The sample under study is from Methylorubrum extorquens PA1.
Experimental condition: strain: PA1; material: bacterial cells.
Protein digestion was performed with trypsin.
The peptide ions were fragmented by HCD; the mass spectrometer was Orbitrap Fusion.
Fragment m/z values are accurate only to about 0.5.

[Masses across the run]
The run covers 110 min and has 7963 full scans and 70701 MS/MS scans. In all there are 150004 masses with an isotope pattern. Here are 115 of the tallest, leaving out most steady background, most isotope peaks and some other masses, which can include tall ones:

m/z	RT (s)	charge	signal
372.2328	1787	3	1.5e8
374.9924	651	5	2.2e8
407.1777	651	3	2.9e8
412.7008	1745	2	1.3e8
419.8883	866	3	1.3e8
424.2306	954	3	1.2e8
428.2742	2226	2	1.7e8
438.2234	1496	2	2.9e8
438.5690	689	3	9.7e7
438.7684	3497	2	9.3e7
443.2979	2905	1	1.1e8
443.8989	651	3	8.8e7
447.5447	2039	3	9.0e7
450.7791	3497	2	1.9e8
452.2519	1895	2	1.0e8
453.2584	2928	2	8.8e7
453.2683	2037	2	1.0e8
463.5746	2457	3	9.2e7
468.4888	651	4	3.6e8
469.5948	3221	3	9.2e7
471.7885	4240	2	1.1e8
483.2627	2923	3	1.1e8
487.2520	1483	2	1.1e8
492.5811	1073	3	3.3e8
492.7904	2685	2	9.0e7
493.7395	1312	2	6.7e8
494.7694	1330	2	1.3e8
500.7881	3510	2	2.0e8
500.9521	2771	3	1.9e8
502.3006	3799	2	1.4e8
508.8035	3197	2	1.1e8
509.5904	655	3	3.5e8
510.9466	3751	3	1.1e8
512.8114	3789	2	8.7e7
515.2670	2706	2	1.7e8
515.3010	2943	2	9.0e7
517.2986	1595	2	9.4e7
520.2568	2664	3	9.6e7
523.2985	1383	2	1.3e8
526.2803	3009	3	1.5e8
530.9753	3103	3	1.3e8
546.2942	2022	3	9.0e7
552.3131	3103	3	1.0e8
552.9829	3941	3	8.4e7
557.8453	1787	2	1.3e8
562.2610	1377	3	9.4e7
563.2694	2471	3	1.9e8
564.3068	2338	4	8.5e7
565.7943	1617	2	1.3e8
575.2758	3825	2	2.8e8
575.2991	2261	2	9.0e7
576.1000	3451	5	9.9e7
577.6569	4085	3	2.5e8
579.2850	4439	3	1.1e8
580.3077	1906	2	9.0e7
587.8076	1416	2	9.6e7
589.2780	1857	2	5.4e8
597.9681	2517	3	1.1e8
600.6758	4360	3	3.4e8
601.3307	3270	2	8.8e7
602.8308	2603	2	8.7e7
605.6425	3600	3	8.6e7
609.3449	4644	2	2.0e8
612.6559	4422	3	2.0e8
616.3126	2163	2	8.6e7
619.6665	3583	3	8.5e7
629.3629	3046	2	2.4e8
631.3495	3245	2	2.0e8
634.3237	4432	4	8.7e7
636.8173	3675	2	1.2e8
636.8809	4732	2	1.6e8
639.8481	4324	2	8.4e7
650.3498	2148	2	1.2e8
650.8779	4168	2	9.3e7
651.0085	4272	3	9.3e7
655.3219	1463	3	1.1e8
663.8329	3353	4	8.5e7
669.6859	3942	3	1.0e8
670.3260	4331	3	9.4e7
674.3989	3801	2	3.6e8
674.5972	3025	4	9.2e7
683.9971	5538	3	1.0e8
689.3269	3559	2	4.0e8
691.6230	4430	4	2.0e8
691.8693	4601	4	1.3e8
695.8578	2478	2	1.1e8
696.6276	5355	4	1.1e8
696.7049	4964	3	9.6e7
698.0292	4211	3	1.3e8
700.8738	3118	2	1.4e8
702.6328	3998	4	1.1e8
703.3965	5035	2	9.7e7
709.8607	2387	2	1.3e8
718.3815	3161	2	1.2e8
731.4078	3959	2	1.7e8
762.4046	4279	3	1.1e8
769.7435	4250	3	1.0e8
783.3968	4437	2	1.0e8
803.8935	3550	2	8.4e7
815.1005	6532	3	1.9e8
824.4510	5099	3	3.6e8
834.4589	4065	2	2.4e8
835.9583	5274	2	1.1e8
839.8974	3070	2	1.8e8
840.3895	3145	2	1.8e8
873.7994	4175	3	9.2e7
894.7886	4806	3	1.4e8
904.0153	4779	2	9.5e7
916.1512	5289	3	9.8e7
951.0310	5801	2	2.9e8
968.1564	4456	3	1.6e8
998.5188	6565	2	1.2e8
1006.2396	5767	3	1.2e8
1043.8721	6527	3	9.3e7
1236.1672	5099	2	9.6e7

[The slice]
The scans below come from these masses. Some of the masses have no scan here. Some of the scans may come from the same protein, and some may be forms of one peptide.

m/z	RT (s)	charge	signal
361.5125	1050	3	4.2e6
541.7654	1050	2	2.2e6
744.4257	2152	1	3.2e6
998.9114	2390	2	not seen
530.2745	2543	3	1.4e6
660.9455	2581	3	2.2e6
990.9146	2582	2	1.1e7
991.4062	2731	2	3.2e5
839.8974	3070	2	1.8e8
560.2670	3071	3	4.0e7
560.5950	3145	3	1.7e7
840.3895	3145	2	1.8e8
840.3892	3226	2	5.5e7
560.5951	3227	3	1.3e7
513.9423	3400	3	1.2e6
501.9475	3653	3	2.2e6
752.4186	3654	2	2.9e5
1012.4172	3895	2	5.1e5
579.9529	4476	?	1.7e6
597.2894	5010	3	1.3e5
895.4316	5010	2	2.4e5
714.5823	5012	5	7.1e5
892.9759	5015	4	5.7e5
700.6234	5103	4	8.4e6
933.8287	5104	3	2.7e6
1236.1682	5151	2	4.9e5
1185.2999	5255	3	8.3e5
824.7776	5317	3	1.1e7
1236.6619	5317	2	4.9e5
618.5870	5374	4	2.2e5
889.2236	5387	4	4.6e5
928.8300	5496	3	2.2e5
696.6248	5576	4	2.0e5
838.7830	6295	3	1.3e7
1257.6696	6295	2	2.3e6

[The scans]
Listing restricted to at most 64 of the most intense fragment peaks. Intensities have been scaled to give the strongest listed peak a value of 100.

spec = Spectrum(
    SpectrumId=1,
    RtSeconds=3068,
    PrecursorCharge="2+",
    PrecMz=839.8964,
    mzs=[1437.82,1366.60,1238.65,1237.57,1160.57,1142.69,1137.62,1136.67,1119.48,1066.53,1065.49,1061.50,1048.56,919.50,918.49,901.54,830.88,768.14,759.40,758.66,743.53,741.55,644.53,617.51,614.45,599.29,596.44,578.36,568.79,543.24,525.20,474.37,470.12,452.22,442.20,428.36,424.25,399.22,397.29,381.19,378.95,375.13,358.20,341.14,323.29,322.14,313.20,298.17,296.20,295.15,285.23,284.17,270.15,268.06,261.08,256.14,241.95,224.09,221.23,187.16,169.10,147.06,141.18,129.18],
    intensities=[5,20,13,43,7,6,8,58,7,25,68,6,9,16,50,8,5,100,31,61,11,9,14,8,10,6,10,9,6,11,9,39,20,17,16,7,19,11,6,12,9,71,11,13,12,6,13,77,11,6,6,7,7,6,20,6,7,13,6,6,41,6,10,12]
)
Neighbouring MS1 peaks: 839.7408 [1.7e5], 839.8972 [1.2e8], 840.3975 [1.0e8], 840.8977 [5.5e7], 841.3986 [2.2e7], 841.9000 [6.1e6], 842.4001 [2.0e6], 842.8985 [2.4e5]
Peptide: GSPAETAFC(cam)NGLVNNK
Estimated probability: 99%
From: 5,6,7,8-tetrahydromethanopterin hydro-lyase (Mchl_2169, B7KXE2, Methylorubrum extorquens)
Peak labels: 768.14 -> y14^2+; 375.13 -> y3; 1065.49 -> y9; 758.66 -> y7; 1136.67 -> y10; 918.49 -> y8; 1237.57 -> y11; 474.37 -> y4; 1066.53 -> y9 13C; 261.08 -> y2; 1366.60 -> y12; 424.25 -> b5-H2O; 442.20 -> b5; 919.50 -> y8 13C; 644.53 -> y6; 313.20 -> b4; 224.09 -> b3-H2O; 1238.65 -> y11 13C; 129.18 -> y1-H2O; 743.53 -> b8-H2O; 358.20 -> y3-NH3; 543.24 -> b6; 596.44 -> b7-H2O; 614.45 -> b7; 525.20 -> b6-H2O; 741.55 -> y7-NH3; 1048.56 -> y9-NH3; 901.54 -> y8-NH3; 1137.62 -> y10 13C; 241.95 -> b3; 1119.48 -> y10-NH3; 295.15 -> b4-H2O; 147.06 -> y1; 568.79 -> y10^2+; 830.88 -> p-H2O^2+; 1437.82 -> y13

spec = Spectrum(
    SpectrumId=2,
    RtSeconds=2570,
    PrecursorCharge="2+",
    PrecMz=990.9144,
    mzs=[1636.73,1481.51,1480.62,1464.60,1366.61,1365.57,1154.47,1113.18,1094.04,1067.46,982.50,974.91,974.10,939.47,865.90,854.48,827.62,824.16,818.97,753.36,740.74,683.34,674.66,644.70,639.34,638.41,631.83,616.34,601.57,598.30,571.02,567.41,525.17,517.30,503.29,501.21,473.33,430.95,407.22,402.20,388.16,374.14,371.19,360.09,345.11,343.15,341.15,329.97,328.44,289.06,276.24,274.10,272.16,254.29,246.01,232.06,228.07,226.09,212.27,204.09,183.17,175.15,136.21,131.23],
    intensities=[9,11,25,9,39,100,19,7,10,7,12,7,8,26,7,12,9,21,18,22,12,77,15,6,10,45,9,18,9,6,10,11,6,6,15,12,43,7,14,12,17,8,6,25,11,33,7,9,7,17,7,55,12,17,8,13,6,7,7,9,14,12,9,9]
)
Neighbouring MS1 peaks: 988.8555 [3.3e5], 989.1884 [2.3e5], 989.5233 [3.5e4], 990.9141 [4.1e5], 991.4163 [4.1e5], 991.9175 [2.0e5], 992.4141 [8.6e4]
Peptide: LC(cam)AGVDPNSQDADAC(cam)MTR
Estimated probability: 99%
From: 3',5'-cyclic-nucleotide phosphodiesterase (KEC54_04695, A0A1P8QJZ2, Methylorubrum extorquens)
Peak labels: 1365.57 -> y12; 683.34 -> y12^2+; 274.10 -> b2; 638.41 -> y5; 473.33 -> a5; 1366.61 -> y12 13C; 939.47 -> y8; 1480.62 -> y13; 753.36 -> y6; 1154.47 -> y10; 818.97 -> y15^2+; 616.34 -> b6; 407.22 -> y3; 501.21 -> b5; 740.74 -> y13^2+; 175.15 -> y1; 402.20 -> b4; 854.48 -> y16^2+; 567.41 -> y4; 1481.51 -> y13 13C; 345.11 -> b3; 639.34 -> y5 13C; 1636.73 -> y15; 246.01 -> a2; 374.14 -> a4; 1067.46 -> y9; 276.24 -> y2; 598.30 -> b6-H2O; 525.17 -> y9-H2O^2+

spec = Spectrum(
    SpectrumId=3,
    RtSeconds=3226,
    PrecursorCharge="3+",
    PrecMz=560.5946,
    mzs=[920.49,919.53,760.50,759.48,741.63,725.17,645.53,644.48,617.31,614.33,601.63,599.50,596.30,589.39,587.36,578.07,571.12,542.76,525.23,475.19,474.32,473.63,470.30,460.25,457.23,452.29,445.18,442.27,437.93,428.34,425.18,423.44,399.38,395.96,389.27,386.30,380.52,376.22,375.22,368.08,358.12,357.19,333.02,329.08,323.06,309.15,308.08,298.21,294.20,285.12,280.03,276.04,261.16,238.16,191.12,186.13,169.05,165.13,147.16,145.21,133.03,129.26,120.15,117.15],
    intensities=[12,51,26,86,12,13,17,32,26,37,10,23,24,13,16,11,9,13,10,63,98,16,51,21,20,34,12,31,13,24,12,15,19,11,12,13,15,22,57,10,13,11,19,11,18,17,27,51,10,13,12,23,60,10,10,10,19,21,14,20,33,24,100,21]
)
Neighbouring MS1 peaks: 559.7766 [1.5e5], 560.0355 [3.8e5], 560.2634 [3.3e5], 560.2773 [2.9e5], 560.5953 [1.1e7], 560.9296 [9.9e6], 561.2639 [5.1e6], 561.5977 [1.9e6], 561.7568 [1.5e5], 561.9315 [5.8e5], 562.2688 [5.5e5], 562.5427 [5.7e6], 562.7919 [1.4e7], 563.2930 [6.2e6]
Relative to scan 1, the neutral mass is about 0.98 Da heavier. The peaks in common include scan 1's b5, b7, y1, y2, y3, y4 and y6.
Peptide: GSPAETAFC(cam)N(deam)GLVNNK
Estimated probability: 95%
From: 5,6,7,8-tetrahydromethanopterin hydro-lyase (Mchl_2169, B7KXE2, Methylorubrum extorquens)
Peak labels: 120.15 -> immonium F; 474.32 -> y4; 759.48 -> y7; 261.16 -> y2; 375.22 -> y3; 919.53 -> y8; 614.33 -> b7; 452.29 -> b9-H2O^2+; 644.48 -> y6; 442.27 -> b5; 760.50 -> y7 13C; 596.30 -> b7-H2O; 117.15 -> a2; 460.25 -> y8^2+; 145.21 -> b2; 645.53 -> y6 13C; 587.36 -> y5; 147.16 -> y1; 920.49 -> y8 13C; 294.20 -> y5^2+

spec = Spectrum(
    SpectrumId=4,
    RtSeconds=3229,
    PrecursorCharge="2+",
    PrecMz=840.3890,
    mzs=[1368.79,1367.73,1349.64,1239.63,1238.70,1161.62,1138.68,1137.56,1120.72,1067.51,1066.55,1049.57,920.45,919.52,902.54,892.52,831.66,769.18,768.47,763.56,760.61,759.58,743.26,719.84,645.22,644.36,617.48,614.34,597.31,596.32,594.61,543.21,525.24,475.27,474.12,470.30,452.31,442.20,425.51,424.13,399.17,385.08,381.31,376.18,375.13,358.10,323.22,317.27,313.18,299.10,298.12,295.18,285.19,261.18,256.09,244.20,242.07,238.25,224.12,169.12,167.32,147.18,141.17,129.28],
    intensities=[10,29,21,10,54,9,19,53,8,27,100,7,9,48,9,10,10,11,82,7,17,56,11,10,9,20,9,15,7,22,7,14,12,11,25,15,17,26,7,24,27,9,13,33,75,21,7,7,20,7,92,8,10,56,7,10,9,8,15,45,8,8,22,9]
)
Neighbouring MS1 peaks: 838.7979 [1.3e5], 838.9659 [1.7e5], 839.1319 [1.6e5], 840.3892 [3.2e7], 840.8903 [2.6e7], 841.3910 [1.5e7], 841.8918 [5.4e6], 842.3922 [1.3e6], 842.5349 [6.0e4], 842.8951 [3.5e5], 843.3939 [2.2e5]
Same neutral mass as scan 3, in a different charge state and at about the same time. Recurring here: that scan's b7, y1, y2, y3, y4, y6, y7 and y8.
Peptide: GSPAETAFC(cam)N(deam)GLVNNK
Estimated probability: 95%
From: 5,6,7,8-tetrahydromethanopterin hydro-lyase (Mchl_2169, B7KXE2, Methylorubrum extorquens)
Peak labels: 1066.55 -> y9; 768.47 -> y14^2+; 375.13 -> y3; 759.58 -> y7; 261.18 -> y2; 1238.70 -> y11; 1137.56 -> y10; 919.52 -> y8; 1367.73 -> y12; 1067.51 -> y9 13C; 442.20 -> b5; 474.12 -> y4; 424.13 -> b5-H2O; 596.32 -> b7-H2O; 358.10 -> y3-NH3; 1349.64 -> y12-H2O; 644.36 -> y6; 313.18 -> b4; 1138.68 -> y10 13C; 760.61 -> y7 13C; 224.12 -> b3-H2O; 614.34 -> b7; 543.21 -> b6; 525.24 -> b6-H2O; 743.26 -> b8-H2O; 1239.63 -> y11 13C; 285.19 -> a4; 244.20 -> y2-NH3; 831.66 -> p-H2O^2+; 1368.79 -> y12 13C; 719.84 -> y13^2+; 242.07 -> b3; 129.28 -> y1-H2O; 645.22 -> y6 13C; 920.45 -> y8 13C; 147.18 -> y1; 1120.72 -> y10-NH3; 295.18 -> b4-H2O; 1049.57 -> y9-NH3; 597.31 -> b7-H2O 13C

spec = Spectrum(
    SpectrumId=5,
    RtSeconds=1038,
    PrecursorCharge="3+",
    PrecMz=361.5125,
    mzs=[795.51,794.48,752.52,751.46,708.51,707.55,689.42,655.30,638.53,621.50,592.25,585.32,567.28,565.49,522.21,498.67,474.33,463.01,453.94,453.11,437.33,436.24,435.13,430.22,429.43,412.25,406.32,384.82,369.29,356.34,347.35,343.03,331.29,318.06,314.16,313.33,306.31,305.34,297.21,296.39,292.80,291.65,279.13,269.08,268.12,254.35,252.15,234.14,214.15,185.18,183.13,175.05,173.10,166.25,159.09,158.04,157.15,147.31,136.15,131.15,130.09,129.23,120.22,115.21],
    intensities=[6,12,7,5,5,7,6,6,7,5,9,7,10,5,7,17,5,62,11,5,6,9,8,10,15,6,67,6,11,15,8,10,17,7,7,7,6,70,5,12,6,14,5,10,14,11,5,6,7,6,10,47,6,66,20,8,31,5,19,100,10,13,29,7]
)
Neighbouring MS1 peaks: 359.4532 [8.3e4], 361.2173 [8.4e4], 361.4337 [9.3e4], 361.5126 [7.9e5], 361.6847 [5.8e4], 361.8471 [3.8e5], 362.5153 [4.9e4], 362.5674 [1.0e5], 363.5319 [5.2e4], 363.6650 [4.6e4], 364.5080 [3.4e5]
Peptide: SAISDYDRR
Estimated probability: 99%
From: 3',5'-cyclic-nucleotide phosphodiesterase (KEC54_04695, A0A1P8QJZ2, Methylorubrum extorquens)
Peak labels: 131.15 -> a2; 305.34 -> y4^2+; 406.32 -> y6^2+; 166.25 -> y2^2+; 463.01 -> y7^2+; 175.05 -> y1; 157.15 -> y1-H2O; 159.09 -> b2; 136.15 -> immonium Y; 331.29 -> y2; 498.67 -> y8^2+; 296.39 -> y4-H2O^2+; 592.25 -> y4-NH3; 474.33 -> b5

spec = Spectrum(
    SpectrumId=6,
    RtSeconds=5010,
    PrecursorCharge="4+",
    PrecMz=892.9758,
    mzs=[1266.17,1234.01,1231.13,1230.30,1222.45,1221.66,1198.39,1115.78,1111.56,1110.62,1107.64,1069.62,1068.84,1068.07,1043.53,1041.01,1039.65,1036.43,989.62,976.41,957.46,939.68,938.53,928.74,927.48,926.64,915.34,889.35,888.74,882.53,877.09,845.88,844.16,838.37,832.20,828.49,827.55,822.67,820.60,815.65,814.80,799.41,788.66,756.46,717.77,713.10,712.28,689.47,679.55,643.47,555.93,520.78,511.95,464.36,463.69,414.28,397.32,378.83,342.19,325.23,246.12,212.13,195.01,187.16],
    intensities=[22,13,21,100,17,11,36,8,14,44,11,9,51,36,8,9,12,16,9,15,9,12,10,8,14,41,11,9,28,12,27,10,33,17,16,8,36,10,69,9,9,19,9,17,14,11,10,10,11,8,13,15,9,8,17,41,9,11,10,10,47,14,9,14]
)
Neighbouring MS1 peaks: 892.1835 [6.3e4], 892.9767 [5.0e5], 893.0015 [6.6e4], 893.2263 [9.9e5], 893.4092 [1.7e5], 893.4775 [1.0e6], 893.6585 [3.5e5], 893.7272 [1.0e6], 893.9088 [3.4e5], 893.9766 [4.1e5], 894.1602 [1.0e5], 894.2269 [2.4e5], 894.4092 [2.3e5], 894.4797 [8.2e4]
Peptide: HGFTSLLAVIAPNLPC(cam)KPNTLM(ox)FNKVTINDAR
Estimated probability: 90%
From: 5,6,7,8-tetrahydromethanopterin hydro-lyase (Mchl_2169, B7KXE2, Methylorubrum extorquens)
Peak labels: 1230.30 -> y21^2+; 820.60 -> y21^3+; 246.12 -> y2; 1110.62 -> b11; 926.64 -> b9; 414.28 -> b8^2+; 1068.07 -> y18^2+; 827.55 -> b8; 844.16 -> y22^3+; 888.74 -> p-H2O^4+; 756.46 -> b7; 976.41 -> y26^3+; 1111.56 -> b11 13C; 927.48 -> b9 13C; 555.93 -> b11^2+; 1039.65 -> b10; 939.68 -> y16^2+; 378.83 -> b7^2+; 689.47 -> y6; 342.19 -> b3; 195.01 -> b2; 788.66 -> y7; 643.47 -> b6; 828.49 -> b8 13C; 1115.78 -> y19-H2O^2+

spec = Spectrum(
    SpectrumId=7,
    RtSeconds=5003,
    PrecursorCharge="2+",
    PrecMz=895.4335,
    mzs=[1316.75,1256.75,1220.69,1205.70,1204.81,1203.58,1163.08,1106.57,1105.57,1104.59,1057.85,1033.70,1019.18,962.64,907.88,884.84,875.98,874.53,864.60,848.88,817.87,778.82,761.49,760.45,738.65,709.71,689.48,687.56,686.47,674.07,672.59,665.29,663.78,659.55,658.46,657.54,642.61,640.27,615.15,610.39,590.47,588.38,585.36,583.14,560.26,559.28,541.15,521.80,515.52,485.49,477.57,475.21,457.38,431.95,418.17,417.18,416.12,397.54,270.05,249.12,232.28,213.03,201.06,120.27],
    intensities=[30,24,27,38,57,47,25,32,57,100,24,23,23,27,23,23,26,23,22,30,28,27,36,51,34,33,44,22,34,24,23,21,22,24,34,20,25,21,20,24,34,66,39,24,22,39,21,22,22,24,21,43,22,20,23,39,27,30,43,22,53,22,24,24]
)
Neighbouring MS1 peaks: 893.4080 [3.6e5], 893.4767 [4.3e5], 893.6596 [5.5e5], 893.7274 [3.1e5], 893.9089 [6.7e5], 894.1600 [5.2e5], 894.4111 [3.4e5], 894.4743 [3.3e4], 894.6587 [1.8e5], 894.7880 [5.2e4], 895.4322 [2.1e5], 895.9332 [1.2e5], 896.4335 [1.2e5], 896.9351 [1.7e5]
Peptide: FGPDGLVAC(cam)IAVDAGDGR
Estimated probability: 99%
From: Phosphoribosyl-AMP cyclohydrolase (hisI, A0A1S1P026, Methylorubrum extorquens)
Peak labels: 1104.59 -> y11; 1105.57 -> y11 13C; 232.28 -> y2; 760.45 -> y8; 1203.58 -> y12; 689.48 -> y7; 475.21 -> y5; 417.18 -> b4; 686.47 -> b7; 590.47 -> y6; 1316.75 -> y13; 1033.70 -> y10

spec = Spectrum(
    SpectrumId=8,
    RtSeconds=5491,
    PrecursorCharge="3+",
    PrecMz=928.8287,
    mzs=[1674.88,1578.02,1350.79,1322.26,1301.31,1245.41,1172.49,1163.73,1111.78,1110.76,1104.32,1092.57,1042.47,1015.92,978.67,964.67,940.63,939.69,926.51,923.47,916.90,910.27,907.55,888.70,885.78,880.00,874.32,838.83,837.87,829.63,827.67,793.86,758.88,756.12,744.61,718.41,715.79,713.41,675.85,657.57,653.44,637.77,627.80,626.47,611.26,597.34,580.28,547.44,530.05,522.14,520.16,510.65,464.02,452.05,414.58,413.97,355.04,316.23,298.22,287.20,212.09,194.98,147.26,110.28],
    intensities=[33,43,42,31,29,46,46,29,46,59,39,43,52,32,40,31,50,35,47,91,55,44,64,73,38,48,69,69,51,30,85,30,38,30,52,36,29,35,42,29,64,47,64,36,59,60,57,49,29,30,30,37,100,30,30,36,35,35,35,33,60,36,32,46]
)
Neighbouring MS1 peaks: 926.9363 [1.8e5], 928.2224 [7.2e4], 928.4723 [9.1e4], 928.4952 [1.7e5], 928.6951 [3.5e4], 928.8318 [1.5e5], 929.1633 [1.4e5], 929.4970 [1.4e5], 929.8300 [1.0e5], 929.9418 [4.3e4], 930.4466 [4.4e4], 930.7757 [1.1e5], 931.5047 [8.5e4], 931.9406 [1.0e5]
Against scan 6, the neutral mass is about 784.41 Da lighter. Recurring here: scan 6's b8, b8^2+, b9 and b11.
Peptide: HGFTSLLAVIAPNLPC(cam)KPNTLMFN(deam)K
Estimated probability: 90%
From: 5,6,7,8-tetrahydromethanopterin hydro-lyase (Mchl_2169, B7KXE2, Methylorubrum extorquens)
Peak labels: 464.02 -> b9^2+; 827.67 -> b8; 653.44 -> y5; 1110.76 -> b11; 926.51 -> b9; 110.28 -> immonium H; 1111.78 -> b11 13C; 1578.02 -> y13; 1350.79 -> y11; 1674.88 -> y14; 147.26 -> y1; 414.58 -> b8^2+; 530.05 -> b5

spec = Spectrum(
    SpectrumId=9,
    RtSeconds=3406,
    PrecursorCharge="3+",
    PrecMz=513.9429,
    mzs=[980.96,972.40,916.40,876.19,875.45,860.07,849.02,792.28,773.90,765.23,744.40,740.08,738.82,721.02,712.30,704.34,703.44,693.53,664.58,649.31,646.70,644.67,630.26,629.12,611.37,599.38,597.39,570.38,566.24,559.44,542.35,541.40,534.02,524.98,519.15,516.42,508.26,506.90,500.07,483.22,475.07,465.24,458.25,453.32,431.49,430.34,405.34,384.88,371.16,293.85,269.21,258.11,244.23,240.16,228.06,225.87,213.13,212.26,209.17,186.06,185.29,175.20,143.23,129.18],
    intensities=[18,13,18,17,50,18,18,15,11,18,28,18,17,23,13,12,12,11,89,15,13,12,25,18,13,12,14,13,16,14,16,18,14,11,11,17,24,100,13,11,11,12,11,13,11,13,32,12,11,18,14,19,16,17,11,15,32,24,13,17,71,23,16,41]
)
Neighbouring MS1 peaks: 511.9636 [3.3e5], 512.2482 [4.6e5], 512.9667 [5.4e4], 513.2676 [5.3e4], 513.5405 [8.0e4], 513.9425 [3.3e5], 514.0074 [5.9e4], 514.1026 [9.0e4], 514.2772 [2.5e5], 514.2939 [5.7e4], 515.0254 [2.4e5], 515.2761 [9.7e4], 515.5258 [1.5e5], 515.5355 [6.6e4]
Peptide: VLMLAHMNAEALAR
Estimated probability: 99%
From: Phosphoribosyl-AMP cyclohydrolase (hisI, A0A1S1P026, Methylorubrum extorquens)
Peak labels: 506.90 -> y9^2+; 664.58 -> y12^2+; 185.29 -> a2; 875.45 -> y8; 213.13 -> b2; 744.40 -> y7; 630.26 -> y6; 508.26 -> p-H2O^3+; 721.02 -> y13^2+; 175.20 -> y1; 559.44 -> y5; 430.34 -> y4

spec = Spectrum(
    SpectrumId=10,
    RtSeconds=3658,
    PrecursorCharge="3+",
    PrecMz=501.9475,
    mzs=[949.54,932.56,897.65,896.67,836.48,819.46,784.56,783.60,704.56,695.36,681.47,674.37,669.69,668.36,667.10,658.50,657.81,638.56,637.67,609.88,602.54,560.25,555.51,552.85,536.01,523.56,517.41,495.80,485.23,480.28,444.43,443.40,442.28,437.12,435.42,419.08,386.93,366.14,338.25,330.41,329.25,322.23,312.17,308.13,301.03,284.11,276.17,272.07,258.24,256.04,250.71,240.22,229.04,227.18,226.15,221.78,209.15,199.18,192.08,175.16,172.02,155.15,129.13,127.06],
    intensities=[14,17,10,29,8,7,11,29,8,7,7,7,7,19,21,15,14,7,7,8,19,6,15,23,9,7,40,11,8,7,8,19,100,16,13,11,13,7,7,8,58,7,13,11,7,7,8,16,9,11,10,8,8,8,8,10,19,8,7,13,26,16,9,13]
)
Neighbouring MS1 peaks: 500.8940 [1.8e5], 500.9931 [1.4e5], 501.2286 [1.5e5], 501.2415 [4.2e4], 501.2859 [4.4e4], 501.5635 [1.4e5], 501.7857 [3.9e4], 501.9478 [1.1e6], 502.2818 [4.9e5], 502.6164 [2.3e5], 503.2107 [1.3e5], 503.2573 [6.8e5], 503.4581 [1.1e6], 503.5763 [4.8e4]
Peptide: GNEVAHIDLIIGPR
Estimated probability: 99%
From: 5,6,7,8-tetrahydromethanopterin hydro-lyase (Mchl_2169, B7KXE2, Methylorubrum extorquens)
Peak labels: 442.28 -> y4; 329.25 -> y3; 517.41 -> y9^2+; 896.67 -> y8; 783.60 -> y7; 172.02 -> b2; 552.85 -> y10^2+; 667.10 -> y12^2+; 668.36 -> y6; 443.40 -> y4 13C; 602.54 -> y11^2+; 155.15 -> b2-NH3; 272.07 -> y2; 555.51 -> y5; 949.54 -> b9; 312.17 -> y3-NH3; 175.16 -> y1; 419.08 -> b8^2+; 784.56 -> y7 13C; 221.78 -> y4^2+; 897.65 -> y8 13C; 836.48 -> b8; 819.46 -> b8-NH3; 301.03 -> b3; 284.11 -> b3-NH3

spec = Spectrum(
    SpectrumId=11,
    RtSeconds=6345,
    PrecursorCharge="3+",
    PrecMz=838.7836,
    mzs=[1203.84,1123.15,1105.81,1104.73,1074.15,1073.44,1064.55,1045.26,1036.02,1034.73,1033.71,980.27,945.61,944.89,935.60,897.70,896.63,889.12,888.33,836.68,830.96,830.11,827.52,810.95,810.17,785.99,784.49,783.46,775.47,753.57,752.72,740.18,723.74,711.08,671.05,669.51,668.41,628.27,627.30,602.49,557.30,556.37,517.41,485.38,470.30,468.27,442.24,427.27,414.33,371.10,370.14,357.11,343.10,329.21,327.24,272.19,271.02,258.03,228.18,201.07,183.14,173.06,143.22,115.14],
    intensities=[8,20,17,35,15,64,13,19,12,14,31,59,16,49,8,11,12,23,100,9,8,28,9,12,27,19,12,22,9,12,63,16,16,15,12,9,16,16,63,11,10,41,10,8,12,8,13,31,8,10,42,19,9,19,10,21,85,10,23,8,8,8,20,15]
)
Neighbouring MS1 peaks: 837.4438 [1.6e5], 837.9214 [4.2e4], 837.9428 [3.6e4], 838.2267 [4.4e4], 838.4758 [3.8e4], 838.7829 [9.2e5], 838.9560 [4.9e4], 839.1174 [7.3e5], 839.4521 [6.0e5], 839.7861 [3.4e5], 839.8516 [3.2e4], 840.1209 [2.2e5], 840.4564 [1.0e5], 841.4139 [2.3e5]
Against scan 10, the neutral mass is about 1010.51 Da heavier. The peaks in common include that scan's y3, y4, y6, y7, y8, y9^2+ and y11^2+.
Peptide: (carb)-VQVGEALVGDGNEVAHIDLIIGPR
Estimated probability: 90%
From: 5,6,7,8-tetrahydromethanopterin hydro-lyase (Mchl_2169, B7KXE2, Methylorubrum extorquens)
Peak labels: 888.33 -> y17^2+; 271.02 -> b2; 1073.44 -> y21^2+; 627.30 -> b6; 752.72 -> y14^2+; 980.27 -> y19^2+; 944.89 -> y18^2+; 370.14 -> b3; 556.37 -> b5; 1104.73 -> y10; 427.27 -> b4; 1033.71 -> y9; 810.17 -> y15^2+ or b16^2+; 783.46 -> y7; 143.22 -> b1; 329.21 -> y3; 1105.81 -> y10 13C; 628.27 -> b6 13C; 668.41 -> y6; 115.14 -> a1; 1034.73 -> y9 13C; 442.24 -> y4; 784.49 -> y7 13C; 896.63 -> y8; 602.49 -> y11^2+; 371.10 -> b3 13C; 557.30 -> b5 13C; 517.41 -> y9^2+; 669.51 -> y6 13C; 1203.84 -> y11; 935.60 -> y18-H2O^2+

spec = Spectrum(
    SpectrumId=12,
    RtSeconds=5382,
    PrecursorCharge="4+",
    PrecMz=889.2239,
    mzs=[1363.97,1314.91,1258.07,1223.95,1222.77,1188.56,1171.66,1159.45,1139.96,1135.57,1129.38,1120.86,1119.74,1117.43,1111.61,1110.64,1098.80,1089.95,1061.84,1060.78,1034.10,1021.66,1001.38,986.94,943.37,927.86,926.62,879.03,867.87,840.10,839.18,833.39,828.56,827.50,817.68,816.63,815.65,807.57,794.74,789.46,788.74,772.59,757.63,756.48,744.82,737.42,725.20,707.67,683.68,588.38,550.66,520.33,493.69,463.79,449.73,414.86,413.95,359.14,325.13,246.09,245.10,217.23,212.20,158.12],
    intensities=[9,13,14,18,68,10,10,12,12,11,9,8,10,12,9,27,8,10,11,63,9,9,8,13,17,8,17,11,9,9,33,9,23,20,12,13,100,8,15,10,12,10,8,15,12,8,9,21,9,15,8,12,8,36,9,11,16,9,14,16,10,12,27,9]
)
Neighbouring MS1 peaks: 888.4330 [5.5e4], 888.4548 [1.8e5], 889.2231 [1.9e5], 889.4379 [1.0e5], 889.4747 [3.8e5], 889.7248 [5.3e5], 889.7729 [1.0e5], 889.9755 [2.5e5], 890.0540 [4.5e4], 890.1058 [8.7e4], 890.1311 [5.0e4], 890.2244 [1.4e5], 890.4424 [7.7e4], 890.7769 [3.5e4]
Peptide: HGFTSLLAVIAPNLPC(cam)KPNTLMFN(deam)KVTINDAR
Estimated probability: 50%
Other candidates: HGFTSLLAVIAPNLPC(cam)KPN(deam)TLMFNKVTINDAR, probability 20%; HGFTSLLAVIAPNLPC(cam)KPNTLMFNKVTIN(deam)DAR, probability 10%
The site of the modification is ambiguous.
From: 5,6,7,8-tetrahydromethanopterin hydro-lyase (Mchl_2169, B7KXE2, Methylorubrum extorquens), if the peptide is right
Peak labels for the first candidate: 815.65 -> y21^3+; 1222.77 -> y21^2+; 1060.78 -> y18^2+; 463.79 -> b9^2+; 839.18 -> y22^3+; 1110.64 -> b11; 707.67 -> y18^3+; 827.50 -> b8; 926.62 -> b9; 246.09 -> y2; 756.48 -> b7; 588.38 -> y5; 1258.07 -> y22^2+; 1314.91 -> y23^2+; 1139.96 -> y31^3+; 1117.43 -> y19^2+; 520.33 -> b10^2+; 1188.56 -> b22^2+; 1021.66 -> b10-H2O; 158.12 -> y1-NH3; 1111.61 -> b11 13C; 757.63 -> b7 13C

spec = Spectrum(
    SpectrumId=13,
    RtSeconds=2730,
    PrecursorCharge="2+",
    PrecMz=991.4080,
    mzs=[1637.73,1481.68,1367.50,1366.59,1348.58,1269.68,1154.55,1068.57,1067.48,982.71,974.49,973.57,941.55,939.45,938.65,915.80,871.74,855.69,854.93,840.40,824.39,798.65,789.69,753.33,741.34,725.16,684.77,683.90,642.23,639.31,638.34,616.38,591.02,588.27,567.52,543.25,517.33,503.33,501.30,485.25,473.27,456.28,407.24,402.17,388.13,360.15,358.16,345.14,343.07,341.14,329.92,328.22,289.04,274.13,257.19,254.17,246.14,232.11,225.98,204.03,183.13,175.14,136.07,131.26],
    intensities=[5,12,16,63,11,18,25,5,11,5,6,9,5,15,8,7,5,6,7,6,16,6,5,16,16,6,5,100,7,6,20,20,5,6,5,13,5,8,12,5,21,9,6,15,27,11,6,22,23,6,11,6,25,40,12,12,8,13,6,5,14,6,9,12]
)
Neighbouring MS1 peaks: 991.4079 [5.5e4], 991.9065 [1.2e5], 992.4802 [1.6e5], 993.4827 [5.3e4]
Relative to scan 2, the neutral mass is about 0.99 Da heavier. Recurring here: that scan's y1, y3, y5, y6, y8, y9, y10 and y16^2+.
Peptide: LC(cam)AGVDPN(deam)SQDADAC(cam)MTR
Estimated probability: 95%
From: 3',5'-cyclic-nucleotide phosphodiesterase (KEC54_04695, A0A1P8QJZ2, Methylorubrum extorquens)
Peak labels: 683.90 -> y12^2+; 1366.59 -> y12; 274.13 -> b2; 1154.55 -> y10; 345.14 -> b3; 473.27 -> a5; 616.38 -> b6; 638.34 -> y5; 1269.68 -> y11; 1367.50 -> y12 13C; 753.33 -> y6; 824.39 -> y7; 741.34 -> y13^2+; 402.17 -> b4; 939.45 -> y8; 1481.68 -> y13; 257.19 -> b2-NH3; 501.30 -> b5; 1348.58 -> y12-H2O; 1067.48 -> y9; 246.14 -> a2; 854.93 -> y16^2+; 328.22 -> b3-NH3; 639.31 -> y5 13C; 588.27 -> a6; 407.24 -> y3; 175.14 -> y1; 1068.57 -> y9 13C; 1637.73 -> y15

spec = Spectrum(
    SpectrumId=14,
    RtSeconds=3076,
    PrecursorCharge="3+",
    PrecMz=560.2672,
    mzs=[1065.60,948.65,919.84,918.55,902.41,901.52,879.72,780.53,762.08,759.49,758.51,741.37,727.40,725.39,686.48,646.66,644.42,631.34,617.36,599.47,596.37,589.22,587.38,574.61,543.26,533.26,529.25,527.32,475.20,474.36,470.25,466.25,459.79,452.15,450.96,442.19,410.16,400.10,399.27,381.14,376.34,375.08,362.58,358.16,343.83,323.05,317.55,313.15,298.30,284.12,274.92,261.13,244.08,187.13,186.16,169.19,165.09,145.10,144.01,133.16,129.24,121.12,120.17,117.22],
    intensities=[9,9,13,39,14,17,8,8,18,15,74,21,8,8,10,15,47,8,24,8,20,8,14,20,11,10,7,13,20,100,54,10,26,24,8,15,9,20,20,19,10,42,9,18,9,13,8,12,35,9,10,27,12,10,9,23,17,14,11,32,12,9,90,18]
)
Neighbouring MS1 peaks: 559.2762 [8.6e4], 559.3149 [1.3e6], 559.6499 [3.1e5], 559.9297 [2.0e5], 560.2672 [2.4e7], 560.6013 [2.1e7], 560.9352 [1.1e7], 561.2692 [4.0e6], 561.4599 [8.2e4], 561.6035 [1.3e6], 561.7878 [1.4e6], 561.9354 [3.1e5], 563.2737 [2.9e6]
The same neutral mass as scan 1, in a different charge state and at about the same time. Shared peaks include scan 1's b6, y2, y3, y4, y6, y7, y8 and y9.
Peptide: GSPAETAFC(cam)NGLVNNK
Estimated probability: 99%
From: 5,6,7,8-tetrahydromethanopterin hydro-lyase (Mchl_2169, B7KXE2, Methylorubrum extorquens)
Peak labels: 474.36 -> y4; 120.17 -> immonium F; 758.51 -> y7; 644.42 -> y6; 375.08 -> y3; 918.55 -> y8; 261.13 -> y2; 459.79 -> y8^2+; 475.20 -> y4 13C; 596.37 -> b7-H2O; 381.14 -> b8^2+; 117.22 -> a2; 901.52 -> y8-NH3; 442.19 -> b5; 759.49 -> y7 13C; 587.38 -> y5; 145.10 -> b2; 313.15 -> b4; 543.26 -> b6; 533.26 -> y9^2+; 1065.60 -> y9; 450.96 -> y8-H2O^2+

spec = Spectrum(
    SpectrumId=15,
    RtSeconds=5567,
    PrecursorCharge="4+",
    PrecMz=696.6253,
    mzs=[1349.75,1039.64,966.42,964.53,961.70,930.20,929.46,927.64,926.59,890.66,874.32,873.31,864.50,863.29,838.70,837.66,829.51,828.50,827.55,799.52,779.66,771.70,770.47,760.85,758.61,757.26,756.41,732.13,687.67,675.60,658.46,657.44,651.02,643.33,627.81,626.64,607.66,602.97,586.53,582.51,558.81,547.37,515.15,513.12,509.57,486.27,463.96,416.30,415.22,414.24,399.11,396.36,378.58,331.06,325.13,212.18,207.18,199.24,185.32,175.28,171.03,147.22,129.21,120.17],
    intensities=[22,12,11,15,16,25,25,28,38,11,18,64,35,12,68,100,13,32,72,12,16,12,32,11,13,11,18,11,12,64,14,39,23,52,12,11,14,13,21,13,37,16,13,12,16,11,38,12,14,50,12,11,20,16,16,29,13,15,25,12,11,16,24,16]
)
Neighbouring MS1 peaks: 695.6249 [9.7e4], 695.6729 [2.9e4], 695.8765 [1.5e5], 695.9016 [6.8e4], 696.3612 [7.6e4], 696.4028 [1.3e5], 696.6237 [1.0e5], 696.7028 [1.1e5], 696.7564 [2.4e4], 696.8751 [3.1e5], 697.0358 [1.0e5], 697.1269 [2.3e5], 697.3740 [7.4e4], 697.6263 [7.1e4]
Compared with scan 8, this peptide measures about 0.99 Da lighter. The peaks in common include that scan's b8, b8^2+, b9, b9^2+ and y1.
Peptide: HGFTSLLAVIAPNLPC(cam)KPNTLMFNK
Estimated probability: 90%
From: 5,6,7,8-tetrahydromethanopterin hydro-lyase (Mchl_2169, B7KXE2, Methylorubrum extorquens)
Peak labels: 837.66 -> y14^2+; 827.55 -> b8; 675.60 -> y11^2+; 873.31 -> y15^2+; 643.33 -> b6; 414.24 -> b8^2+; 463.96 -> b9^2+; 926.59 -> b9; 558.81 -> y14^3+; 828.50 -> b8 13C; 927.64 -> b9 13C; 929.46 -> y16^2+; 129.21 -> y1-H2O; 1349.75 -> y11; 756.41 -> b7; 120.17 -> immonium F; 147.22 -> y1; 964.53 -> y8; 607.66 -> b17^3+; 582.51 -> y15^3+; 1039.64 -> b10; 799.52 -> a8; 732.13 -> y12^2+; 757.26 -> b7 13C

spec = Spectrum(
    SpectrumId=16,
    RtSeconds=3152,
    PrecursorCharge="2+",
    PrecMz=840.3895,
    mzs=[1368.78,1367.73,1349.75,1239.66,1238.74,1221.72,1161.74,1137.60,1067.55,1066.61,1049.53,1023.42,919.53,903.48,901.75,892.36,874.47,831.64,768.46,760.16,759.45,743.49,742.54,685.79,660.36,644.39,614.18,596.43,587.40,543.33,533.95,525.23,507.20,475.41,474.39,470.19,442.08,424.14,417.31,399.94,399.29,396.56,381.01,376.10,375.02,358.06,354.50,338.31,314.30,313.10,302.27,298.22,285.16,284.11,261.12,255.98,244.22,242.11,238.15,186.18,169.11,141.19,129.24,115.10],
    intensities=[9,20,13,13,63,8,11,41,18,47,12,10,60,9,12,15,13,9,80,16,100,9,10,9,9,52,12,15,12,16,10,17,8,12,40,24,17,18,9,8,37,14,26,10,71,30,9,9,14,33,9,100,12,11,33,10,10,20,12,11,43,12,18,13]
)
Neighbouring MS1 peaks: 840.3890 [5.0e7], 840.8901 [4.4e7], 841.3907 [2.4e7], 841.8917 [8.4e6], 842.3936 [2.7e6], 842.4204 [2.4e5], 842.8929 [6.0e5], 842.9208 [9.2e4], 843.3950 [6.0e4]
The same precursor as scan 4. Shared peaks include scan 4's y6, y7, y8, y9, y10, y11, y12 and y14^2+.
Peptide: GSPAETAFC(cam)N(deam)GLVNNK
Estimated probability: 99%
From: 5,6,7,8-tetrahydromethanopterin hydro-lyase (Mchl_2169, B7KXE2, Methylorubrum extorquens)
Peak labels: 759.45 -> y7; 768.46 -> y14^2+; 375.02 -> y3; 1238.74 -> y11; 919.53 -> y8; 644.39 -> y6; 1066.61 -> y9; 1137.60 -> y10; 474.39 -> y4; 313.10 -> b4; 261.12 -> y2; 242.11 -> b3; 1367.73 -> y12; 129.24 -> y1-H2O; 1067.55 -> y9 13C; 424.14 -> b5-H2O; 442.08 -> b5; 525.23 -> b6-H2O; 543.33 -> b6; 596.43 -> b7-H2O; 1239.66 -> y11 13C; 1349.75 -> y12-H2O; 285.16 -> a4; 614.18 -> b7; 587.40 -> y5; 475.41 -> y4 13C; 1049.53 -> y9-NH3; 533.95 -> y9^2+; 376.10 -> y3 13C; 244.22 -> y2-NH3; 903.48 -> b9-H2O; 831.64 -> p-H2O^2+; 1368.78 -> y12 13C; 1221.72 -> y11-NH3

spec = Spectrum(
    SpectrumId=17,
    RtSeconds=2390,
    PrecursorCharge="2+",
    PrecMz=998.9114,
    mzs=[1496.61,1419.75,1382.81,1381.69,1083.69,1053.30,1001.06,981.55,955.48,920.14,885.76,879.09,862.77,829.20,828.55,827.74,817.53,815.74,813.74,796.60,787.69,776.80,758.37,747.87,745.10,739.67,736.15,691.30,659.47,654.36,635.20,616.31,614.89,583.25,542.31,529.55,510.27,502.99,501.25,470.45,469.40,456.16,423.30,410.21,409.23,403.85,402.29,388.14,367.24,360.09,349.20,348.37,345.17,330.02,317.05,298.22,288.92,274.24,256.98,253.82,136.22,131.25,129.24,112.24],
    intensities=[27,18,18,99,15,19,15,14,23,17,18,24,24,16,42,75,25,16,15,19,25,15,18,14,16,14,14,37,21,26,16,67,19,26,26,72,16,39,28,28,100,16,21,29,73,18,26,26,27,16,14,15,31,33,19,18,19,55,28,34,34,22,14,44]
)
Against scan 2, this peptide measures about 15.99 Da heavier. Recurring here: that scan's b2, b3, b4, b5 and b6. Moved by the same mass: scan 2's y3 to 423.30, y4 to 583.25, y5 to 654.36, y8 to 955.48, y12 to 1381.69.
Peptide: LC(cam)AGVDPNSQDADAC(cam)M(ox)TR
Estimated probability: 99%
From: 3',5'-cyclic-nucleotide phosphodiesterase (KEC54_04695, A0A1P8QJZ2, Methylorubrum extorquens)
Peak labels: 1381.69 -> y12; 616.31 -> b6; 274.24 -> b2; 691.30 -> y12^2+; 345.17 -> b3; 501.25 -> b5; 1496.61 -> y13; 654.36 -> y5; 583.25 -> y4; 542.31 -> y9^2+; 402.29 -> b4; 955.48 -> y8; 423.30 -> y3; 317.05 -> a3; 1382.81 -> y12 13C

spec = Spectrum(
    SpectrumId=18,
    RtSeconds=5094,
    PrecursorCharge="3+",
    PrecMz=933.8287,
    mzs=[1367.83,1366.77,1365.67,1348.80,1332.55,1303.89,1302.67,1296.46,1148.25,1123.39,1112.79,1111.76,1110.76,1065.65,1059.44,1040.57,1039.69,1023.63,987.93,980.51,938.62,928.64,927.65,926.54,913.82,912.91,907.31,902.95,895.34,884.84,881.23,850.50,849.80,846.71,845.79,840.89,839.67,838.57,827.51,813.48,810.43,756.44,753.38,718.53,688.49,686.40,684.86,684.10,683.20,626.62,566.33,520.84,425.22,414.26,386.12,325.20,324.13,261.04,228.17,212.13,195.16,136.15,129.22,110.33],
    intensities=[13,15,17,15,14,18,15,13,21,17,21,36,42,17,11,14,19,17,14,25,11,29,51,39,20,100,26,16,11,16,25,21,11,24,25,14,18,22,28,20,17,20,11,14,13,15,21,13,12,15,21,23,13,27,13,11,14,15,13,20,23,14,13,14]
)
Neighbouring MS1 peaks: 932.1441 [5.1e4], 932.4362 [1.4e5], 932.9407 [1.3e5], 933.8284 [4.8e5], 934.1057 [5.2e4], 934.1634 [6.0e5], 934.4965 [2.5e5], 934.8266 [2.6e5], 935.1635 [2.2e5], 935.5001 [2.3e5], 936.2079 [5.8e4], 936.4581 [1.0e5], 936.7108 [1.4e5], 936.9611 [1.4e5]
Compared with scan 15, this peptide measures about 15.99 Da heavier. The peaks in common include that scan's b7, b8, b8^2+, b9 and b10. Moved by the same mass, divided by the ion's charge: scan 15's y8 to 980.51, y11 to 1365.67, y14^2+ to 845.79, y15^2+ to 881.23.
Peptide: HGFTSLLAVIAPNLPC(cam)KPNTLM(ox)FNK
Estimated probability: 90%
From: 5,6,7,8-tetrahydromethanopterin hydro-lyase (Mchl_2169, B7KXE2, Methylorubrum extorquens)
Peak labels: 927.65 -> p-H2O^3+; 1110.76 -> b11; 926.54 -> b9; 1111.76 -> b11 13C; 827.51 -> b8; 414.26 -> b8^2+; 980.51 -> y8; 881.23 -> y15^2+; 845.79 -> y14^2+; 195.16 -> b2; 756.44 -> b7; 1039.69 -> b10; 1123.39 -> b21^2+; 1365.67 -> y11; 1366.77 -> y11 13C; 324.13 -> b3-H2O; 1040.57 -> b10 13C; 425.22 -> b4-H2O

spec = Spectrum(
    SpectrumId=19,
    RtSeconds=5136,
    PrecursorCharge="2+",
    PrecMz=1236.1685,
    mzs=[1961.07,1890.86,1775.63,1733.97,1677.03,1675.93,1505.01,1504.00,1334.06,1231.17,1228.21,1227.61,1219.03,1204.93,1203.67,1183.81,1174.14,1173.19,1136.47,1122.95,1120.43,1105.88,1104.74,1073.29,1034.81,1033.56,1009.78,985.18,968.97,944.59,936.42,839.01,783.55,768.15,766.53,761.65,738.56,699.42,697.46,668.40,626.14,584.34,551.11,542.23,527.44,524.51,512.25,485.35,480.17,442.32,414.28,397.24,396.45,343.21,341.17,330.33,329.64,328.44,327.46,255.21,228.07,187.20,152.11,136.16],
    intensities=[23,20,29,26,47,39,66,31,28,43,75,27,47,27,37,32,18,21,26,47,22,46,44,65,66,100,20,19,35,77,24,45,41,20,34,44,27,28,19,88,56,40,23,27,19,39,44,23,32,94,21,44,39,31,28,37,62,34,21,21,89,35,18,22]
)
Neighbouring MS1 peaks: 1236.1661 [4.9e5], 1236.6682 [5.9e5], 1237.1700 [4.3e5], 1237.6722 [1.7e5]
Against scan 11, this peptide measures about 43.01 Da lighter. Recurring here: that scan's y4, y6, y7, y9, y10, y11, y18^2+ and y21^2+. Shifted by that mass: scan 11's b2 to 228.07, b6 to 584.34.
Peptide: VQVGEALVGDGNEVAHIDLIIGPR
Estimated probability: 99%
From: 5,6,7,8-tetrahydromethanopterin hydro-lyase (Mchl_2169, B7KXE2, Methylorubrum extorquens)
Peak labels: 1033.56 -> y9; 442.32 -> y4; 228.07 -> b2; 668.40 -> y6; 944.59 -> y18^2+; 1073.29 -> y21^2+; 1122.95 -> y22^2+; 1677.03 -> y16 13C; 1104.74 -> y10; 783.55 -> y7; 584.34 -> b6; 1675.93 -> y16; 1203.67 -> y11; 766.53 -> y7-NH3; 1504.00 -> y14; 485.35 -> a5; 255.21 -> y2-NH3; 697.46 -> b7

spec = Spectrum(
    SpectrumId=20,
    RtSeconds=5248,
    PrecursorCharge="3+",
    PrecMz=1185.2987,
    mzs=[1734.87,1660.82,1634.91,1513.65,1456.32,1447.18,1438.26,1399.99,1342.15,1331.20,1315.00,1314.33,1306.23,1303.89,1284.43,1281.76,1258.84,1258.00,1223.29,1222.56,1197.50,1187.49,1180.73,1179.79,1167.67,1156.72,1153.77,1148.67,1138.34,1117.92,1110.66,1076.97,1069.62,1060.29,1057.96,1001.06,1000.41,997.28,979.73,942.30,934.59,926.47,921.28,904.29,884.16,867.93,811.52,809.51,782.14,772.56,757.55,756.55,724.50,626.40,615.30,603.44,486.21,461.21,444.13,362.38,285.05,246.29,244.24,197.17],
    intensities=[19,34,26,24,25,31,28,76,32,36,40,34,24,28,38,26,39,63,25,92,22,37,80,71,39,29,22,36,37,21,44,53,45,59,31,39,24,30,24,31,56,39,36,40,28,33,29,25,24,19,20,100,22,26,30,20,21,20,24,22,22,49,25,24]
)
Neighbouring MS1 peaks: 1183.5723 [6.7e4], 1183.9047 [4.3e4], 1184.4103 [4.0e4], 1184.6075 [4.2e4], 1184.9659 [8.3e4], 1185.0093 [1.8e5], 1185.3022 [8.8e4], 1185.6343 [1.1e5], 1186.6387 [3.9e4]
Peptide: HGFTSLLAVIAPNLPC(cam)KPNTLMFNKVTIN(deam)DAR
Estimated probability: 30%
Other candidates: HGFTSLLAVIAPNLPC(cam)KPNTLMFN(deam)KVTINDAR, probability 25%; HGFTSLLAVIAPNLPC(cam)KPN(deam)TLMFNKVTINDAR, probability 20%
The site of the modification is ambiguous.
From: 5,6,7,8-tetrahydromethanopterin hydro-lyase (Mchl_2169, B7KXE2, Methylorubrum extorquens), if the peptide is right
Peak labels for the first candidate: 756.55 -> b7; 1222.56 -> y21^2+; 1399.99 -> y25^2+; 1258.00 -> y22^2+; 246.29 -> y2; 1110.66 -> b11; 1315.00 -> y23^2+; 926.47 -> b9; 615.30 -> a6; 1303.89 -> b13-H2O; 809.51 -> b8-H2O; 1456.32 -> y26^2+; 757.55 -> b7 13C; 772.56 -> y7-NH3; 1734.87 -> y15

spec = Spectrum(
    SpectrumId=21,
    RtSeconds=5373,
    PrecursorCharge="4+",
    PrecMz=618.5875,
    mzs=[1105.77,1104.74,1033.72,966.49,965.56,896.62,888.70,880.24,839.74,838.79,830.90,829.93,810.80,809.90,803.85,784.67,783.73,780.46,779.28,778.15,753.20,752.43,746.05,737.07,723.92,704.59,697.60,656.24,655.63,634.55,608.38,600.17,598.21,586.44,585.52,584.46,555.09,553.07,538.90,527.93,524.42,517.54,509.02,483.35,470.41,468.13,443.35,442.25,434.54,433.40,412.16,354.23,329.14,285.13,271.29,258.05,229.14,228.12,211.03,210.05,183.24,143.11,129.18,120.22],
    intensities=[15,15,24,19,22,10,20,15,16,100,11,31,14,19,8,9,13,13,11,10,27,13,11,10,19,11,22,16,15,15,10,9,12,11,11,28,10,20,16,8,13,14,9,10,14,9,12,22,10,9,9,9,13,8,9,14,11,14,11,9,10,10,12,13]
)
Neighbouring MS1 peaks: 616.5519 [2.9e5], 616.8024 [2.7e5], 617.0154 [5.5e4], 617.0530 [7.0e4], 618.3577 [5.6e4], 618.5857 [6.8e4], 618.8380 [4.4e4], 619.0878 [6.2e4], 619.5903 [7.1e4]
The same neutral mass as scan 19, in a different charge state, but 4 min later. Recurring here: that scan's b2, b6, b7, y4, y7, y9 and y10.
Peptide: VQVGEALVGDGNEVAHIDLIIGPR
Estimated probability: 99%
From: 5,6,7,8-tetrahydromethanopterin hydro-lyase (Mchl_2169, B7KXE2, Methylorubrum extorquens)
Peak labels: 838.79 -> y16^2+; 829.93 -> y16-H2O^2+ or y16-NH3^2+; 584.46 -> b6; 1033.72 -> y9; 697.60 -> b7; 442.25 -> y4; 553.07 -> y10^2+; 723.92 -> y13^2+; 809.90 -> y15^2+; 1104.74 -> y10; 228.12 -> b2; 517.54 -> y9^2+; 752.43 -> y14^2+; 329.14 -> y3; 783.73 -> y7; 585.52 -> b6 13C; 896.62 -> y8

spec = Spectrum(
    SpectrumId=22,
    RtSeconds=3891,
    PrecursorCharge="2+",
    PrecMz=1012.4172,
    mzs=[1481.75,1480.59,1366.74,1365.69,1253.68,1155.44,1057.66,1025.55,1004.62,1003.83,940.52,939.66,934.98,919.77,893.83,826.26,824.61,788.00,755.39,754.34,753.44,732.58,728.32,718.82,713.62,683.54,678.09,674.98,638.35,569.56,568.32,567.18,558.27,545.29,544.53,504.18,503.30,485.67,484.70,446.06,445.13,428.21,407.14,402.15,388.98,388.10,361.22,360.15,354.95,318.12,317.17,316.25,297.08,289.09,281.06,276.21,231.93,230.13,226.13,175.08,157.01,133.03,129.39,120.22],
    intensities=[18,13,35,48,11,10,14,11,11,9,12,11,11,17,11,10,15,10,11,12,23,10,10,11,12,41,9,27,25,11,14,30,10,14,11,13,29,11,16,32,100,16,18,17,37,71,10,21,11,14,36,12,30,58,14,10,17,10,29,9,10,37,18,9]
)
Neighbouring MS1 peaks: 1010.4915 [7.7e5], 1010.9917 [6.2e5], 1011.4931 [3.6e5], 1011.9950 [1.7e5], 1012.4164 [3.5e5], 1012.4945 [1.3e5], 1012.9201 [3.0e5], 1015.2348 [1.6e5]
Compared with scan 2, this peptide measures about 43.01 Da heavier. The peaks in common include that scan's y2, y3, y4, y5, y6, y12, y12^2+ and y13. Moved by the same mass: that scan's b2 to 317.17, b3 to 388.10, b4 to 445.13.
Peptide: (carb)-LC(cam)AGVDPNSQDADAC(cam)MTR
Estimated probability: 90%
From: 3',5'-cyclic-nucleotide phosphodiesterase (KEC54_04695, A0A1P8QJZ2, Methylorubrum extorquens)
Peak labels: 445.13 -> b4; 388.10 -> b3; 289.09 -> a2; 1365.69 -> y12; 683.54 -> y12^2+; 317.17 -> b2; 1366.74 -> y12 13C; 446.06 -> b4 13C; 567.18 -> y4; 638.35 -> y5; 753.44 -> y6; 360.15 -> a3; 407.14 -> y3; 568.32 -> y4 13C; 1480.59 -> y13; 754.34 -> y6 13C; 940.52 -> b9-NH3; 157.01 -> b1; 276.21 -> y2; 728.32 -> a7; 175.08 -> y1

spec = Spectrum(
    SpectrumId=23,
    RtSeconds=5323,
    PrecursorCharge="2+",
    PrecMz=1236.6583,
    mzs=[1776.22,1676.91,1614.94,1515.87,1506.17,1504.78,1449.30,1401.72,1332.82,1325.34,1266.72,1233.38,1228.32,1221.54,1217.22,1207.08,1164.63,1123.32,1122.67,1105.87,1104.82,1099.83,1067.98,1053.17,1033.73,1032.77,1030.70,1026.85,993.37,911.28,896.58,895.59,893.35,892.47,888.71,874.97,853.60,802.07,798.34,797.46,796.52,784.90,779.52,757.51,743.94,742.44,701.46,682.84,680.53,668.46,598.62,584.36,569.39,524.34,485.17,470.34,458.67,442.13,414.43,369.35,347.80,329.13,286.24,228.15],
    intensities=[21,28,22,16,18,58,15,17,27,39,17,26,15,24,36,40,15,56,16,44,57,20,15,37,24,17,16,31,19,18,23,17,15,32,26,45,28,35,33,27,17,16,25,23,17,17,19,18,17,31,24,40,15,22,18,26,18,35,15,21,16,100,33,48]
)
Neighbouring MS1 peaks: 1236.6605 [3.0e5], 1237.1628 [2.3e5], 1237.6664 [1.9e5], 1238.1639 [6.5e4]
Compared with scan 19, this peptide measures about 0.98 Da heavier. Shared peaks include scan 19's b2, b6, y4, y6, y9, y10 and y22^2+.
Peptide: VQVGEALVGDGN(deam)EVAHIDLIIGPR
Estimated probability: 98%
From: 5,6,7,8-tetrahydromethanopterin hydro-lyase (Mchl_2169, B7KXE2, Methylorubrum extorquens)
Peak labels: 329.13 -> y3; 1504.78 -> y14; 1104.82 -> y10; 1123.32 -> y22^2+; 228.15 -> b2; 1105.87 -> y10 13C; 584.36 -> b6; 442.13 -> y4; 668.46 -> y6; 853.60 -> b9; 1676.91 -> y16; 1332.82 -> y12; 888.71 -> y17^2+; 779.52 -> b8-NH3; 1033.73 -> y9; 896.58 -> y8; 743.94 -> y14-H2O^2+; 796.52 -> b8; 680.53 -> b7-NH3; 1122.67 -> b12-H2O

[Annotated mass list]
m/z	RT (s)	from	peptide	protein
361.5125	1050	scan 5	SAISDYDRR	3',5'-cyclic-nucleotide phosphodiesterase (A0A1P8QJZ2)
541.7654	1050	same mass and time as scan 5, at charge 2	SAISDYDRR	3',5'-cyclic-nucleotide phosphodiesterase (A0A1P8QJZ2)
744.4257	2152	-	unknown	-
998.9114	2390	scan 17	LC(cam)AGVDPNSQDADAC(cam)M(ox)TR	3',5'-cyclic-nucleotide phosphodiesterase (A0A1P8QJZ2)
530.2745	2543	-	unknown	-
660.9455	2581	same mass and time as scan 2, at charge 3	LC(cam)AGVDPNSQDADAC(cam)MTR	3',5'-cyclic-nucleotide phosphodiesterase (A0A1P8QJZ2)
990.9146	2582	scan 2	LC(cam)AGVDPNSQDADAC(cam)MTR	3',5'-cyclic-nucleotide phosphodiesterase (A0A1P8QJZ2)
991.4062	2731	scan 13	LC(cam)AGVDPN(deam)SQDADAC(cam)MTR	3',5'-cyclic-nucleotide phosphodiesterase (A0A1P8QJZ2)
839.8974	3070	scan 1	GSPAETAFC(cam)NGLVNNK	5,6,7,8-tetrahydromethanopterin hydro-lyase (B7KXE2)
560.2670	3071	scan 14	GSPAETAFC(cam)NGLVNNK	5,6,7,8-tetrahydromethanopterin hydro-lyase (B7KXE2)
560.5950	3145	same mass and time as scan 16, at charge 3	GSPAETAFC(cam)N(deam)GLVNNK	5,6,7,8-tetrahydromethanopterin hydro-lyase (B7KXE2)
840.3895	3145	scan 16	GSPAETAFC(cam)N(deam)GLVNNK	5,6,7,8-tetrahydromethanopterin hydro-lyase (B7KXE2)
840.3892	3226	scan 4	GSPAETAFC(cam)N(deam)GLVNNK	5,6,7,8-tetrahydromethanopterin hydro-lyase (B7KXE2)
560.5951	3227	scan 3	GSPAETAFC(cam)N(deam)GLVNNK	5,6,7,8-tetrahydromethanopterin hydro-lyase (B7KXE2)
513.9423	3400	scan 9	VLMLAHMNAEALAR	hisI
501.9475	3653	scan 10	GNEVAHIDLIIGPR	5,6,7,8-tetrahydromethanopterin hydro-lyase (B7KXE2)
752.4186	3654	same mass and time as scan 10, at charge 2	GNEVAHIDLIIGPR	5,6,7,8-tetrahydromethanopterin hydro-lyase (B7KXE2)
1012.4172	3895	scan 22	(carb)-LC(cam)AGVDPNSQDADAC(cam)MTR	3',5'-cyclic-nucleotide phosphodiesterase (A0A1P8QJZ2)
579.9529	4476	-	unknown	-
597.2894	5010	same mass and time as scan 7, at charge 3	FGPDGLVAC(cam)IAVDAGDGR	hisI
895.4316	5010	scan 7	FGPDGLVAC(cam)IAVDAGDGR	hisI
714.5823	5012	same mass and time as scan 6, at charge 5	HGFTSLLAVIAPNLPC(cam)KPNTLM(ox)FNKVTINDAR	5,6,7,8-tetrahydromethanopterin hydro-lyase (B7KXE2)
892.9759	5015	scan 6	HGFTSLLAVIAPNLPC(cam)KPNTLM(ox)FNKVTINDAR	5,6,7,8-tetrahydromethanopterin hydro-lyase (B7KXE2)
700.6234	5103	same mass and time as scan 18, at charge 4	HGFTSLLAVIAPNLPC(cam)KPNTLM(ox)FNK	5,6,7,8-tetrahydromethanopterin hydro-lyase (B7KXE2)
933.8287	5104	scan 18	HGFTSLLAVIAPNLPC(cam)KPNTLM(ox)FNK	5,6,7,8-tetrahydromethanopterin hydro-lyase (B7KXE2)
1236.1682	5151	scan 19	VQVGEALVGDGNEVAHIDLIIGPR	5,6,7,8-tetrahydromethanopterin hydro-lyase (B7KXE2)
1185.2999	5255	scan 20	HGFTSLLAVIAPNLPC(cam)KPNTLMFNKVTIN(deam)DAR (only a guess)	5,6,7,8-tetrahydromethanopterin hydro-lyase (B7KXE2), if the peptide is right
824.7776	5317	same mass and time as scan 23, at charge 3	VQVGEALVGDGN(deam)EVAHIDLIIGPR	5,6,7,8-tetrahydromethanopterin hydro-lyase (B7KXE2)
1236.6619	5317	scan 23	VQVGEALVGDGN(deam)EVAHIDLIIGPR	5,6,7,8-tetrahydromethanopterin hydro-lyase (B7KXE2)
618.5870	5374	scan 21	VQVGEALVGDGNEVAHIDLIIGPR	5,6,7,8-tetrahydromethanopterin hydro-lyase (B7KXE2)
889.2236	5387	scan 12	HGFTSLLAVIAPNLPC(cam)KPNTLMFN(deam)KVTINDAR (only a guess)	5,6,7,8-tetrahydromethanopterin hydro-lyase (B7KXE2), if the peptide is right
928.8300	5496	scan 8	HGFTSLLAVIAPNLPC(cam)KPNTLMFN(deam)K	5,6,7,8-tetrahydromethanopterin hydro-lyase (B7KXE2)
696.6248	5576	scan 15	HGFTSLLAVIAPNLPC(cam)KPNTLMFNK	5,6,7,8-tetrahydromethanopterin hydro-lyase (B7KXE2)
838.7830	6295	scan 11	(carb)-VQVGEALVGDGNEVAHIDLIIGPR	5,6,7,8-tetrahydromethanopterin hydro-lyase (B7KXE2)
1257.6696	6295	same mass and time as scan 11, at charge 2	(carb)-VQVGEALVGDGNEVAHIDLIIGPR	5,6,7,8-tetrahydromethanopterin hydro-lyase (B7KXE2)

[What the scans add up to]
- Scans 1, 3, 4, 6, 8, 10, 11, 14, 15, 16, 18, 19, 21 and 23: 5 peptides of 5,6,7,8-tetrahydromethanopterin hydro-lyase (Mchl_2169, B7KXE2, Methylorubrum extorquens). These scans cover residues 7-78 of its 170 residues. Scans 12 and 20 may belong here too.
- Scans 2, 5, 13, 17 and 22: 2 peptides of 3',5'-cyclic-nucleotide phosphodiesterase (KEC54_04695, A0A1P8QJZ2, Methylorubrum extorquens). These scans cover residues 55-72 and 83-91 of its 102 residues.
- Scans 7 and 9: 2 peptides of Phosphoribosyl-AMP cyclohydrolase (hisI, A0A1S1P026, Methylorubrum extorquens). These scans cover residues 24-55 of its 140 residues.